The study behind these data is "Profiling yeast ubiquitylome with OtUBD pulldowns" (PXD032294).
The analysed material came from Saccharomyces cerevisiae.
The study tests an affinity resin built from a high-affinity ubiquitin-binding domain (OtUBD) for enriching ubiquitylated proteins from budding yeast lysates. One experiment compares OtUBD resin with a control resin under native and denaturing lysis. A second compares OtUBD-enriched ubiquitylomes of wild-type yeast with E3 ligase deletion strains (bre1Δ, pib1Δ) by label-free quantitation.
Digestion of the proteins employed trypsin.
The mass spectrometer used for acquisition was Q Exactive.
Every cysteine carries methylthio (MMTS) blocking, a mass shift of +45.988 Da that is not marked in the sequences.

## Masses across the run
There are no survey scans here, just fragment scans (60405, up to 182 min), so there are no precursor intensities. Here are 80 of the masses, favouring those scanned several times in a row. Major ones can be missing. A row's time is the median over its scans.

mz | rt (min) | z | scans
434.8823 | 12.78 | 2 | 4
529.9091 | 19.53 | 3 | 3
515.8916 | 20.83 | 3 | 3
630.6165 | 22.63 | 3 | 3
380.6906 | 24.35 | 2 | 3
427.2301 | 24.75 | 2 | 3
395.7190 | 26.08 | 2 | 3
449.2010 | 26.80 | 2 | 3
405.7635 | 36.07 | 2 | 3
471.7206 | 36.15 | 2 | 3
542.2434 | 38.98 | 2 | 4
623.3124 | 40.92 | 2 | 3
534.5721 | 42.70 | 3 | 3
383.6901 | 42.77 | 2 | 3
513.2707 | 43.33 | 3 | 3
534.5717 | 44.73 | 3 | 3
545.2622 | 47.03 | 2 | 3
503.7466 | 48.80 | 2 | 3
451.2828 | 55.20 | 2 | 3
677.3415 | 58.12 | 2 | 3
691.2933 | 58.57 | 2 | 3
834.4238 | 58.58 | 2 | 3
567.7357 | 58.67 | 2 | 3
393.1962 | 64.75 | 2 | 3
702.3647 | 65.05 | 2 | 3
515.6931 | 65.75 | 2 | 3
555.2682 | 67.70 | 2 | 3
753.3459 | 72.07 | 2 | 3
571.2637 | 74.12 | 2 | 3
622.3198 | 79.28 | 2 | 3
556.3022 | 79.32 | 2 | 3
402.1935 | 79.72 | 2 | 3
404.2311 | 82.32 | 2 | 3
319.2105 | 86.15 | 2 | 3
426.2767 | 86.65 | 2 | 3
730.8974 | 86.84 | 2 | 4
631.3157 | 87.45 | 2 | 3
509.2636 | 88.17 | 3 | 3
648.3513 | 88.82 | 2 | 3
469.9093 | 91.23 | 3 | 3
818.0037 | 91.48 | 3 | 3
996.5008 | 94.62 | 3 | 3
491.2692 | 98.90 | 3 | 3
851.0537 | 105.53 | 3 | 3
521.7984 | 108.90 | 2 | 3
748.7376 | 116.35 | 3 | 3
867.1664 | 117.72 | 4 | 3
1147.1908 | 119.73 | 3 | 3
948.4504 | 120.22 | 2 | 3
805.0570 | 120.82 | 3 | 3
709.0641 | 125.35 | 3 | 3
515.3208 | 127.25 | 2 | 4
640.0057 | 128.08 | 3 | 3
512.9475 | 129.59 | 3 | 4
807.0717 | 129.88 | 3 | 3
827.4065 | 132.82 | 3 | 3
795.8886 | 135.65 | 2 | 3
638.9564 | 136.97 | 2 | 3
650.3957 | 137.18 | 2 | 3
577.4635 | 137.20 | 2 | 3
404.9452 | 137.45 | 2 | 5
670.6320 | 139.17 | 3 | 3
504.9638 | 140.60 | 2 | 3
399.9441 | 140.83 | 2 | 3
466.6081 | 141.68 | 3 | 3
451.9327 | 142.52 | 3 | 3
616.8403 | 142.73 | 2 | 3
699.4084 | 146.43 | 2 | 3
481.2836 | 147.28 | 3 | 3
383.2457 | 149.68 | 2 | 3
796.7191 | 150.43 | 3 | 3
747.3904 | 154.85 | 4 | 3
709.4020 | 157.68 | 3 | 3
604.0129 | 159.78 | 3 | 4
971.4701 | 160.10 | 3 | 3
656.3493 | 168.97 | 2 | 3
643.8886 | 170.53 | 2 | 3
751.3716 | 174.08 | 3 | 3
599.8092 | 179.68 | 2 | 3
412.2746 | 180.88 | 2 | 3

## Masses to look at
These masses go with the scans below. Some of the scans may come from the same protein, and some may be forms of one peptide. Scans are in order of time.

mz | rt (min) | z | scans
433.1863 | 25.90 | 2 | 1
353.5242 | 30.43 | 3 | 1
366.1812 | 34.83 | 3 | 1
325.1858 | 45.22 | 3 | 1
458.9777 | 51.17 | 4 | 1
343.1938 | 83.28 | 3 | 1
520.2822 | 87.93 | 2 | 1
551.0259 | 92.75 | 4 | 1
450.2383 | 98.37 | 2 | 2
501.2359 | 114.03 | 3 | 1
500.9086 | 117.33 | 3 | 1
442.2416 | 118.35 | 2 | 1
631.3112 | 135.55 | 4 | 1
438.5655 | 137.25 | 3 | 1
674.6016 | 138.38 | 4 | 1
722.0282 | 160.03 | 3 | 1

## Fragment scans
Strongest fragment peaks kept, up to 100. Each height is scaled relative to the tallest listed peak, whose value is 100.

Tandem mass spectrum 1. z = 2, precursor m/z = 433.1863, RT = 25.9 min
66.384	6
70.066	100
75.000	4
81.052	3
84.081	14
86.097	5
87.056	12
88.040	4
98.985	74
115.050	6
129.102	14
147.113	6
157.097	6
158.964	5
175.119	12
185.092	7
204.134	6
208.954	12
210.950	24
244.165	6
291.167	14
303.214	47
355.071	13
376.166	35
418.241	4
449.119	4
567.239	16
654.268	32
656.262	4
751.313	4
Call: GGPSCDKR
Confidence: 0.99
Fragment ions:
  70.066 imm P
  84.081 imm K-NH3
  87.056 a2
  88.040 imm D
  115.050 b2
  157.097 internal-PS-CO
  175.119 y1
  185.092 internal-PS
  303.214 y2
  376.166 y6++
  418.241 y3
  449.119 internal-PSCD
  567.239 y4
  654.268 y5

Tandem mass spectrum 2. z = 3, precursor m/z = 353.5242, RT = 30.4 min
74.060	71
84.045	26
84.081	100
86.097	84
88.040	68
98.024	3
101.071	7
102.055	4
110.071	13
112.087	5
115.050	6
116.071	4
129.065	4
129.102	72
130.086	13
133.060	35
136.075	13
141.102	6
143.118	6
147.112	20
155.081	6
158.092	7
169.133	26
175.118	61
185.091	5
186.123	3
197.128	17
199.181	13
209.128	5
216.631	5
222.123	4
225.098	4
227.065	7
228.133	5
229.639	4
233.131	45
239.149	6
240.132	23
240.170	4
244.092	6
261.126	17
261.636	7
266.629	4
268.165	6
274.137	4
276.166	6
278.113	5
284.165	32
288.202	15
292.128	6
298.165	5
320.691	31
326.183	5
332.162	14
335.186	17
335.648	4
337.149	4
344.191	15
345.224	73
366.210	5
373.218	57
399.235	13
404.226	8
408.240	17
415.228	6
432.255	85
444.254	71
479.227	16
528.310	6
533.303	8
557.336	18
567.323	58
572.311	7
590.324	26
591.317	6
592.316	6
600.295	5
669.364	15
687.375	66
Call: DQKPGTSGLR
Confidence: 0.99
Fragment ions:
  74.060 imm T
  84.045 imm Q-NH3
  84.081 imm K-NH3
  86.097 imm L/I
  88.040 a1
  101.071 imm Q
  112.087 imm R-NH3
  158.092 y1-NH3
  175.118 y1
  216.631 y4++
  227.065 b2-NH3
  244.092 b2
  288.202 y2
  335.186 y7-H2O++
  344.191 y7++
  345.224 y3
  399.235 y8-H2O++
  408.240 y8++
  415.228 y4-NH3
  432.255 y4
  533.303 y5
  572.311 y6-H2O
  590.324 y6
  669.364 y7-H2O
  687.375 y7

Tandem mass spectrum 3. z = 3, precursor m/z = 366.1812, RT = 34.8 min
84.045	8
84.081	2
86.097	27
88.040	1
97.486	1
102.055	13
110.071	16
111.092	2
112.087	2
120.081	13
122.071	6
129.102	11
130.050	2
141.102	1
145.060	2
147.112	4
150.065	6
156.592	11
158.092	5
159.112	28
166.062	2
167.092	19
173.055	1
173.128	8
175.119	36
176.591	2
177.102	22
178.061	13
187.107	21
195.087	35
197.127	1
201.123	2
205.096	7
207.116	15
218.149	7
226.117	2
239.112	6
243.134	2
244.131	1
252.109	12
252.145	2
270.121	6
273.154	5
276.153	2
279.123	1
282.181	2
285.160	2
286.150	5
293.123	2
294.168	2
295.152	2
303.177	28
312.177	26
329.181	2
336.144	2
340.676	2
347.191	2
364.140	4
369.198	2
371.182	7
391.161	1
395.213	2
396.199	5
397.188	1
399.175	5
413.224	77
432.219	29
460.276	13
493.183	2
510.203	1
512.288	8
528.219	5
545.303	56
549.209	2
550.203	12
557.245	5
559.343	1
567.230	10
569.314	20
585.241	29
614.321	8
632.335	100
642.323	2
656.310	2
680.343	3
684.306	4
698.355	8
Call: GHGFEGVTHR
Confidence: 0.99
Fragment ions:
  84.045 imm E-H2O
  102.055 imm E
  110.071 imm H
  112.087 imm R-NH3
  120.081 imm F
  156.592 y2++
  158.092 y1-NH3
  167.092 a2
  173.128 internal-VT-CO
  175.119 y1
  177.102 internal-GF-CO
  195.087 b2
  201.123 internal-VT
  205.096 internal-GF
  207.116 y3++
  239.112 internal-TH
  252.109 b3
  276.153 y5-H2O++
  285.160 y5++
  293.123 b6++
  294.168 y2-H2O
  295.152 y2-NH3
  312.177 y2
  340.676 y6-H2O++
  371.182 a4
  391.161 internal-GFEG
  395.213 y3-H2O
  396.199 y3-NH3
  399.175 b4
  413.224 y3
  512.288 y4
  528.219 b5
  557.245 a6
  567.230 b6-H2O
  569.314 y5
  585.241 b6
  656.310 a7
  680.343 y6-H2O
  684.306 b7
  698.355 y6

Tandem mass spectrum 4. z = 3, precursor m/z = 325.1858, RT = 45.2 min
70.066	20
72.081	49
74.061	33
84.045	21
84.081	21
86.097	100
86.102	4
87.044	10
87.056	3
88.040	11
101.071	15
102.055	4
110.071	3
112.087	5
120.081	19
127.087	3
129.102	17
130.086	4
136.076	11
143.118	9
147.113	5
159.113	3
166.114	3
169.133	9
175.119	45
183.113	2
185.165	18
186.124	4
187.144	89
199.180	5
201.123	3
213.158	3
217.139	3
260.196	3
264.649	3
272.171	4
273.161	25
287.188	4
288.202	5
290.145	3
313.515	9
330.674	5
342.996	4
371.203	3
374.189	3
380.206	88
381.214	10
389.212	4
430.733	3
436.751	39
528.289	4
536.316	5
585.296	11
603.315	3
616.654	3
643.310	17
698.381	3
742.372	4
Call: TLVDRVDR
Confidence: 0.99
Fragment ions:
  72.081 imm V
  74.061 a1
  86.097 imm L/I
  88.040 imm D
  112.087 imm R-NH3
  175.119 y1
  185.165 internal-LV-CO
  187.144 a2
  213.158 internal-LV
  264.649 y4-NH3++
  273.161 y4++
  290.145 y2
  330.674 y5++
  371.203 y3-H2O
  380.206 y6++
  389.212 y3
  436.751 y7++
  528.289 y4-NH3
  643.310 y5-NH3
  742.372 y6-NH3

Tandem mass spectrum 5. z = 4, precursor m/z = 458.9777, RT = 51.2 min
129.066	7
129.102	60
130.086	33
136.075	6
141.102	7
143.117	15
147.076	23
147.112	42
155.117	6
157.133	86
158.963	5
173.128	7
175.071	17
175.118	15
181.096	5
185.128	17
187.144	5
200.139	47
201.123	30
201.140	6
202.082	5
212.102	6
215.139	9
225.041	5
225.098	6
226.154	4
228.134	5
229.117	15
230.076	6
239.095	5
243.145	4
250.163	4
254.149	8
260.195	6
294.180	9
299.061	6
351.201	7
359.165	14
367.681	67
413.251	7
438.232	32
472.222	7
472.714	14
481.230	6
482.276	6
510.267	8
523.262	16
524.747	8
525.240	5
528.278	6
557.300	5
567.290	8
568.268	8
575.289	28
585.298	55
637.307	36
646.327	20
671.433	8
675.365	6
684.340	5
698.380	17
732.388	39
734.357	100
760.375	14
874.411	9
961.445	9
Call: KNIGDGLSSSNNAHSGFK
Confidence: 0.99
Fragment ions:
  129.102 y1-H2O
  130.086 y1-NH3
  147.112 y1
  230.076 internal-GDG
  243.145 b2
  294.180 y2
  351.201 y3
  413.251 b4
  438.232 y4
  472.222 y9-H2O++
  472.714 y9-NH3++
  481.230 y9++
  510.267 b5-H2O
  524.747 y10++
  528.278 b5
  557.300 a6
  567.290 b6-H2O
  568.268 y11++
  575.289 y5
  585.298 b6
  646.327 y6
  698.380 b7
  760.375 y7
  874.411 y8
  961.445 y9

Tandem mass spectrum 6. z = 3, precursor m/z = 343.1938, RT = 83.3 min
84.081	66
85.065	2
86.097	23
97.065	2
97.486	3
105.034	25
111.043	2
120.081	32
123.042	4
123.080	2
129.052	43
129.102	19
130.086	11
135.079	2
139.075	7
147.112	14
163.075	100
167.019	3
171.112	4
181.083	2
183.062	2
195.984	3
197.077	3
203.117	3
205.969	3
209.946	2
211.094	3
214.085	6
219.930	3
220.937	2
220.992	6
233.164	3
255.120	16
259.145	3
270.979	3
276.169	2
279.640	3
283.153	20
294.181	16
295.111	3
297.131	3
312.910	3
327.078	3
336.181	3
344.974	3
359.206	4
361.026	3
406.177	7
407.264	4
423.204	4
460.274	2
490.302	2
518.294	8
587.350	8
Call: KFM[Oxidation]PTLFK
Confidence: 0.99
Fragment ions:
  84.081 imm K-NH3
  86.097 imm L/I
  120.081 imm F
  129.102 y1-H2O
  130.086 y1-NH3
  147.112 y1
  259.145 b2-NH3
  276.169 b2
  294.181 y2
  359.206 b3-CH4SO
  406.177 b3-NH3
  407.264 y3
  423.204 b3
  490.302 y4-H2O
  587.350 y5-H2O

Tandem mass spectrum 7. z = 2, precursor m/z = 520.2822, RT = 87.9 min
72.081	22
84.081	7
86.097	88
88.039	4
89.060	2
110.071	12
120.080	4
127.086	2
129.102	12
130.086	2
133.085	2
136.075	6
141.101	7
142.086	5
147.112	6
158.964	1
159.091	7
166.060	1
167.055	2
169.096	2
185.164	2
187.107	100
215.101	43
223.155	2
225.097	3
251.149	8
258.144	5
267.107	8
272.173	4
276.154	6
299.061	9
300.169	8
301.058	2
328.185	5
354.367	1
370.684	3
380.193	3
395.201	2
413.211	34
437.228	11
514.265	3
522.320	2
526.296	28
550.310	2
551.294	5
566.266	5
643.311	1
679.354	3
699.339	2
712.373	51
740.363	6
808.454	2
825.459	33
Call: DVIWLHEK
Confidence: 0.99
Fragment ions:
  72.081 imm V
  84.081 imm K-NH3
  86.097 imm L/I
  88.039 a1
  110.071 imm H
  129.102 y1-H2O
  130.086 y1-NH3
  147.112 y1
  159.091 imm W
  187.107 a2
  215.101 b2
  223.155 internal-LH-CO
  251.149 internal-LH
  258.144 y2-H2O
  267.107 internal-HE
  272.173 internal-IW-CO
  276.154 y2
  300.169 internal-IW
  328.185 b3
  380.193 internal-LHE
  395.201 y3-H2O
  413.211 y3
  437.228 internal-WLH
  514.265 b4
  526.296 y4
  550.310 internal-IWLH
  566.266 internal-WLHE
  712.373 y5
  825.459 y6

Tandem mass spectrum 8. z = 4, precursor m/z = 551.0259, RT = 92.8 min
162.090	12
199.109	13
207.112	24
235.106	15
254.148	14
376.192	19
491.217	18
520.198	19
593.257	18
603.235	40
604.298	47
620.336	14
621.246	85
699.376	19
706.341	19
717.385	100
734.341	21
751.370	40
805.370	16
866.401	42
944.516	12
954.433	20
Call: RVDCTLATVDHNIPTESRK
Confidence: 0.90
Fragment ions:
  199.109 internal-PT
  520.198 b4
  593.257 a5
  603.235 b5-H2O
  620.336 y5
  621.246 b5
  699.376 y6-H2O
  706.341 a6
  717.385 y6
  734.341 b6
  805.370 b7
  944.516 y8

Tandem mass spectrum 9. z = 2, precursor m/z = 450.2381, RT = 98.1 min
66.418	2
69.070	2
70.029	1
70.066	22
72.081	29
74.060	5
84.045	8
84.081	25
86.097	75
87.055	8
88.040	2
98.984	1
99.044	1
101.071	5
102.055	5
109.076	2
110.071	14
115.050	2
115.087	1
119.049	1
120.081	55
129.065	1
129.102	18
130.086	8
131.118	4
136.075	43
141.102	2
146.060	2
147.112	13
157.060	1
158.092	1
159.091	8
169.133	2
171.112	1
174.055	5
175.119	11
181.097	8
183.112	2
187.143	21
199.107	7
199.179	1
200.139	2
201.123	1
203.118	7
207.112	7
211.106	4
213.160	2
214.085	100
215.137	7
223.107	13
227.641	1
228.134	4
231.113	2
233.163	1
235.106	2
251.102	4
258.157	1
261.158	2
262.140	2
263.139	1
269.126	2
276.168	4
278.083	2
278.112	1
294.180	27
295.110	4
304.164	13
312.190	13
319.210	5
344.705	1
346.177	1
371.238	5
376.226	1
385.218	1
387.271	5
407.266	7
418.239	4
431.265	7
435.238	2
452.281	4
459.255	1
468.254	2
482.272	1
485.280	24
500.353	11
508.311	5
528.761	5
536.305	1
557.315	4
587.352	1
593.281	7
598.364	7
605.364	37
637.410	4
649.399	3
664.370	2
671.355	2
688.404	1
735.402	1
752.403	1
Against scan 6, the neutral mass is about 128.10 Da lighter. Shared peaks include that scan's y1, y2 and y3. Moved by the same mass: scan 6's b3 to 295.110 (b2 here).
Call: FM[Oxidation]PTLFK
Confidence: 0.99
Fragment ions:
  70.066 imm P
  74.060 imm T
  84.081 imm K-NH3
  86.097 imm L/I
  120.081 imm F
  129.102 y1-H2O
  130.086 y1-NH3
  147.112 y1
  231.113 b2-CH4SO
  276.168 y2-H2O
  294.180 y2
  295.110 b2
  312.190 internal-PTL
  407.266 y3
  418.239 p-CH4SO++
  508.311 y4
  587.352 y5-H2O
  605.364 y5
  688.404 y6-CH4SO
  752.403 y6

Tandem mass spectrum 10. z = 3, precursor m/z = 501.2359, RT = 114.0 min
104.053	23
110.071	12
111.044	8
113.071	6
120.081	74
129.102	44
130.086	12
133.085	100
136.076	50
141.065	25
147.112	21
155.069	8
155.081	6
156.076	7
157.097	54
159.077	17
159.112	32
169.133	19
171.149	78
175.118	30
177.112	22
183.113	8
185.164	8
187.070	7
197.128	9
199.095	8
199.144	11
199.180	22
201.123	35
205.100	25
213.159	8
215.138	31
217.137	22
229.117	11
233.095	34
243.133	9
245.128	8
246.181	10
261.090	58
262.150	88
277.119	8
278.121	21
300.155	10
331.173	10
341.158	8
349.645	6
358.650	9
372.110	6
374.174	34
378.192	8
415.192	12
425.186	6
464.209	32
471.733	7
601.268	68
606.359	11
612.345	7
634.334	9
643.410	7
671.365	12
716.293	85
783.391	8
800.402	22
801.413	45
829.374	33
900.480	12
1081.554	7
Call: ADIMELLN[Deamidated]HSDSR
Confidence: 0.99
Fragment ions:
  104.053 imm M
  110.071 imm H
  159.077 a2
  175.118 y1
  187.070 b2
  262.150 y2
  300.155 b3
  349.645 y6-H2O++
  358.650 y6++
  374.174 internal-IME
  415.192 y7++
  464.209 y4
  471.733 y8++
  601.268 y5
  716.293 y6
  829.374 y7

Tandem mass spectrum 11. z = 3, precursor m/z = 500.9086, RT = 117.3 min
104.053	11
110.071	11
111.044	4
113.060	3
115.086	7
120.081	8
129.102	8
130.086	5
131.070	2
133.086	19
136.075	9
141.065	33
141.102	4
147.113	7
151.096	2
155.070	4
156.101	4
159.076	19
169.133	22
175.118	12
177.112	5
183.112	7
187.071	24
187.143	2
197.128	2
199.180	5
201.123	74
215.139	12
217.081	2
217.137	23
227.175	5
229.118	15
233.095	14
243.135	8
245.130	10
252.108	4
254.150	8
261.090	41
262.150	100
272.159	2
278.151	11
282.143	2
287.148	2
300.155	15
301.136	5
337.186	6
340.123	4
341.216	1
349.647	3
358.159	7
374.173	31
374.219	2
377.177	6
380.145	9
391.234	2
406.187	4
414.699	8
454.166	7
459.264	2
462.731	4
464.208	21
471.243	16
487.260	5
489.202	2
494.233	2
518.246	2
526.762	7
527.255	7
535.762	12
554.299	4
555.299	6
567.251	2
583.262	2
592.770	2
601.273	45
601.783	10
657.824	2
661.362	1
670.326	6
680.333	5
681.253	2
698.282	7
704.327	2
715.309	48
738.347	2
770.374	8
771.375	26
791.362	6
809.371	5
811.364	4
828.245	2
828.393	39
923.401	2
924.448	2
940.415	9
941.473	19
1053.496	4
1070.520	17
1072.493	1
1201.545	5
Against scan 10, this peptide measures about 0.98 Da lighter. Shared peaks include scan 10's b2, b3, y1, y2 and y4. Moved by the same mass, divided by the ion's charge: scan 10's y6 to 715.309, y6++ to 358.159, y7 to 828.393, y7++ to 414.699, y8++ to 471.243.
Call: ADIMELLNHSDSR
Confidence: 0.99
Fragment ions:
  104.053 imm M
  110.071 imm H
  159.076 a2
  175.118 y1
  187.071 b2
  199.180 internal-LL-CO
  201.123 internal-DI-CO
  215.139 internal-EL-CO
  217.137 internal-IM-CO
  227.175 internal-LL
  229.118 internal-DI
  233.095 internal-ME-CO
  243.135 internal-EL
  245.130 internal-IM
  252.108 internal-NH
  261.090 internal-ME
  262.150 y2
  272.159 a3
  282.143 b3-H2O
  300.155 b3
  301.136 y5++
  340.123 internal-HSD
  341.216 internal-LLN
  349.647 y6-NH3++
  358.159 y6++
  374.173 internal-IME
  377.177 y3
  406.187 y7-NH3++
  414.699 y7++
  454.166 internal-NHSD
  462.731 y8-NH3++
  464.208 y4
  471.243 y8++
  487.260 internal-IMEL
  489.202 internal-DIME
  526.762 y9-H2O++
  527.255 y9-NH3++
  535.762 y9++
  583.262 y5-H2O
  592.770 y10-NH3++
  657.824 y11++
  698.282 y6-NH3
  715.309 y6
  811.364 y7-NH3
  828.393 y7
  924.448 y8-NH3
  941.473 y8
  1053.496 y9-NH3
  1070.520 y9

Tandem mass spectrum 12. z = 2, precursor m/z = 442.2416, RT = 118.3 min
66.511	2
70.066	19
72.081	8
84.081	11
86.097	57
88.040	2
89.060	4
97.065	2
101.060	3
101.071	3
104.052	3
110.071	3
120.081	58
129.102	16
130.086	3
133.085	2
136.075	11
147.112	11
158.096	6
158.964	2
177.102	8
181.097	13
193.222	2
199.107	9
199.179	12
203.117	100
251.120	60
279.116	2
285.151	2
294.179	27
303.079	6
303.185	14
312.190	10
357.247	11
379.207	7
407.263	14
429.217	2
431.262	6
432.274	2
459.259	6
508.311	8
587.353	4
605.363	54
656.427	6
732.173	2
Relative to scan 9, this peptide measures about 15.99 Da lighter. Shared peaks include scan 9's y1, y2, y3, y4 and y5. Shifted by that mass: scan 9's b2 to 279.116.
Call: FMPTLFK
Confidence: 0.99
Fragment ions:
  70.066 imm P
  84.081 imm K-NH3
  86.097 imm L/I
  104.052 imm M
  120.081 imm F
  129.102 y1-H2O
  130.086 y1-NH3
  147.112 y1
  181.097 internal-PT-H2O
  199.107 internal-PT
  251.120 a2
  279.116 b2
  294.179 y2
  303.185 y5++
  312.190 internal-PTL
  407.263 y3
  459.259 internal-PTLF
  508.311 y4
  587.353 y5-H2O
  605.363 y5

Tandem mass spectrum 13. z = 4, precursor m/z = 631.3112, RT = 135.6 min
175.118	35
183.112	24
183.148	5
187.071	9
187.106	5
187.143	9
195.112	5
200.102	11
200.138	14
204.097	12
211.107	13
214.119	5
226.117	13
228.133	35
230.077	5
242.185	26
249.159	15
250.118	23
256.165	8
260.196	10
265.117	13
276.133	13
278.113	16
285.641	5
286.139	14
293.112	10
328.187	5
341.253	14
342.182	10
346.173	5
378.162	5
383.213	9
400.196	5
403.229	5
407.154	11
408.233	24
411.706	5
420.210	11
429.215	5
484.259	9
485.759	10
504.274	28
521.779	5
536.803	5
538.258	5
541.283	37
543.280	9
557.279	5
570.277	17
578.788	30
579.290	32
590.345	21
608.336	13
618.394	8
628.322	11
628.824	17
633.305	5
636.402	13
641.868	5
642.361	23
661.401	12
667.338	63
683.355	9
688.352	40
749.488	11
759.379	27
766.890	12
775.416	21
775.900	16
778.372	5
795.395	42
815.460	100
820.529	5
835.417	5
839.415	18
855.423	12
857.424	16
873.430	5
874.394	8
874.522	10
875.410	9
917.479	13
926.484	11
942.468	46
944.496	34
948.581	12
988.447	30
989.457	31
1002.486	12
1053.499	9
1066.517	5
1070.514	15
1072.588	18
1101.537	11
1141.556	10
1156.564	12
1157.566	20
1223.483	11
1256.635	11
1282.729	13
Call: INYEWFHCTPIKEPQSGSVIK
Confidence: 0.99
Fragment ions:
  200.138 a2
  211.107 b2-NH3
  228.133 b2
  242.185 y2-H2O
  260.196 y2
  341.253 y3-H2O
  407.154 internal-NYE
  408.233 y8++
  536.803 y10++
  557.279 y15+++
  590.345 y6
  641.868 y12++
  766.890 y14++
  815.460 y8
  835.417 y15++
  926.484 y9-H2O
  944.496 y9
  1066.517 y18++
  1072.588 y10
  1282.729 y12

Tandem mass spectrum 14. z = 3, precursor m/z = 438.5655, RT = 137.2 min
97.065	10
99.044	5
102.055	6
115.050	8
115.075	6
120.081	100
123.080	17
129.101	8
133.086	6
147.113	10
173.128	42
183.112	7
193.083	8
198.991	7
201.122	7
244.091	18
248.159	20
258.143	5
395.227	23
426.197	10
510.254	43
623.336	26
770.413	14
Call: unassigned

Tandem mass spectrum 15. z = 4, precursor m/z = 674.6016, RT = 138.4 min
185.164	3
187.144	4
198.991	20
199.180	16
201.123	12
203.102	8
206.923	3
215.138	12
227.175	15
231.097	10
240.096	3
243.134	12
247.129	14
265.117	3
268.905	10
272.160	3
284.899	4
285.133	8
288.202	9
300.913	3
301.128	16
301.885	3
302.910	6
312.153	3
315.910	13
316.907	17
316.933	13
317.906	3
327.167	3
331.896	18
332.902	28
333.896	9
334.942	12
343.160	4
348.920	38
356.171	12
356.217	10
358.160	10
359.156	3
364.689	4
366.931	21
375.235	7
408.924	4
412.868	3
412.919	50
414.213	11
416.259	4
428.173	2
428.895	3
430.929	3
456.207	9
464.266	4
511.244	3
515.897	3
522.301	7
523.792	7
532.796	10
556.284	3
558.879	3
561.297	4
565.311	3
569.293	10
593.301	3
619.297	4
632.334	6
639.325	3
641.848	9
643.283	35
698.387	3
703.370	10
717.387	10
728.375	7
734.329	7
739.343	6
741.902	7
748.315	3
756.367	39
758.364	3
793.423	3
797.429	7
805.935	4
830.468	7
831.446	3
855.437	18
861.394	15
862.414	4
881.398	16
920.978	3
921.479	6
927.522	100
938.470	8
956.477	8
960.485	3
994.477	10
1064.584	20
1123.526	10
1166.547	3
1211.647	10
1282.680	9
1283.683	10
Call: YHLNDIVTEQSIAFHPLTAEQLR
Confidence: 0.99
Fragment ions:
  272.160 internal-SIA
  288.202 y2
  301.128 b2
  343.160 internal-LND
  356.171 internal-AFH
  359.156 internal-TEQ
  414.213 b3
  416.259 y3
  464.266 y8++
  523.792 y9-H2O++
  532.796 y9++
  641.848 y11++
  643.283 b5
  698.387 y12++
  717.387 y6
  728.375 a6
  739.343 b6-NH3
  741.902 y13++
  756.367 b6
  797.429 y14-NH3++
  805.935 y14++
  830.468 y7
  855.437 b7
  920.978 y16++
  927.522 y8
  938.470 b8-H2O
  956.477 b8
  1064.584 y9
  1211.647 y10
  1282.680 y11
  1283.683 y11 M+1

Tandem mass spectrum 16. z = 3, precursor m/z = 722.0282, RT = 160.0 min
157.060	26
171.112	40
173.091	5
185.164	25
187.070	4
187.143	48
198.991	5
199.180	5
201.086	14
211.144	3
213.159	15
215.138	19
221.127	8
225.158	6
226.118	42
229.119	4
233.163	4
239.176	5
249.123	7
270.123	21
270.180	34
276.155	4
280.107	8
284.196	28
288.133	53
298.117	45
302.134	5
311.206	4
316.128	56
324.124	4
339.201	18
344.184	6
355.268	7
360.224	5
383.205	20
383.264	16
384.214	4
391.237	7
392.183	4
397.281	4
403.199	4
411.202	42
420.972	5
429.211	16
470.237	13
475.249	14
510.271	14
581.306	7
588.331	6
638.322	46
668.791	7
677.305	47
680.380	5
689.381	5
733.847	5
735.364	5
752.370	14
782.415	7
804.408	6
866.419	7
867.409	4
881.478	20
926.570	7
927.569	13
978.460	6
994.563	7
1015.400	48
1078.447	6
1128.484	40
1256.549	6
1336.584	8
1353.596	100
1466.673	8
Call: EWLVAVLPQICNNPAGHEK
Confidence: 0.99
Fragment ions:
  171.112 internal-VA
  185.164 internal-LV-CO
  211.144 internal-LP
  213.159 internal-LV
  226.118 internal-PQ
  270.180 internal-VAV
  276.155 y2
  284.196 internal-LVA
  288.133 a2
  298.117 b2-H2O
  316.128 b2
  339.201 internal-LPQ
  383.264 internal-LVAV
  411.202 b3-H2O
  429.211 b3
  470.237 y4
  510.271 b4-H2O
  581.306 b5-H2O
  638.322 y6
  668.791 y12-NH3++
  677.305 y12++
  680.380 b6-H2O
  733.847 y13++
  752.370 y7
  866.419 y8
  1015.400 y9
  1128.484 y10
  1256.549 y11
  1336.584 y12-NH3
  1353.596 y12
  1466.673 y13

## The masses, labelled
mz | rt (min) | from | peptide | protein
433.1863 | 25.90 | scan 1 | GGPSCDKR | LIP1
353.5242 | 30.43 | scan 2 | DQKPGTSGLR | PGM1 (or a close relative)
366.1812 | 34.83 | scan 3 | GHGFEGVTHR | RPL3
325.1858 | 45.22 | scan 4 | TLVDRVDR | PGM1
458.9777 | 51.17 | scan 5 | KNIGDGLSSSNNAHSGFK | VMA13
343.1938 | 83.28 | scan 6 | KFM[Oxidation]PTLFK | VMA13
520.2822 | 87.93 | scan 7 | DVIWLHEK | VMA13
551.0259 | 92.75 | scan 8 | RVDCTLATVDHNIPTESRK | LEU1
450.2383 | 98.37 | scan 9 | FM[Oxidation]PTLFK | VMA13
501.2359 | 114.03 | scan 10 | ADIMELLN[Deamidated]HSDSR | VMA13
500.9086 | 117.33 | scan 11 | ADIMELLNHSDSR | VMA13
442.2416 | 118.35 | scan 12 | FMPTLFK | VMA13
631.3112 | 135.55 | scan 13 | INYEWFHCTPIKEPQSGSVIK | LIP1
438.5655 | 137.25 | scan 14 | no label | -
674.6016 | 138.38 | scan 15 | YHLNDIVTEQSIAFHPLTAEQLR | KAP120
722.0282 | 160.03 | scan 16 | EWLVAVLPQICNNPAGHEK | KAP122

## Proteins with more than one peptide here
- Scans 1 and 13: 2 peptides of Ceramide synthase subunit LIP1 (LIP1, Q03579). These scans cover residues 46-66 and 71-78 of its 150 residues.
- Scans 2 and 4: 2 peptides of Phosphoglucomutase 1 (PGM1, P33401). These scans cover residues 15-24 and 274-281 of its 570 residues. 1 of the peptides could also come from a close relative.
- Scans 5, 6, 7, 9, 10, 11 and 12: 5 peptides of V-type proton ATPase subunit H (VMA13, P41807). These scans cover residues 54-71, 201-216 and 448-460 of its 478 residues.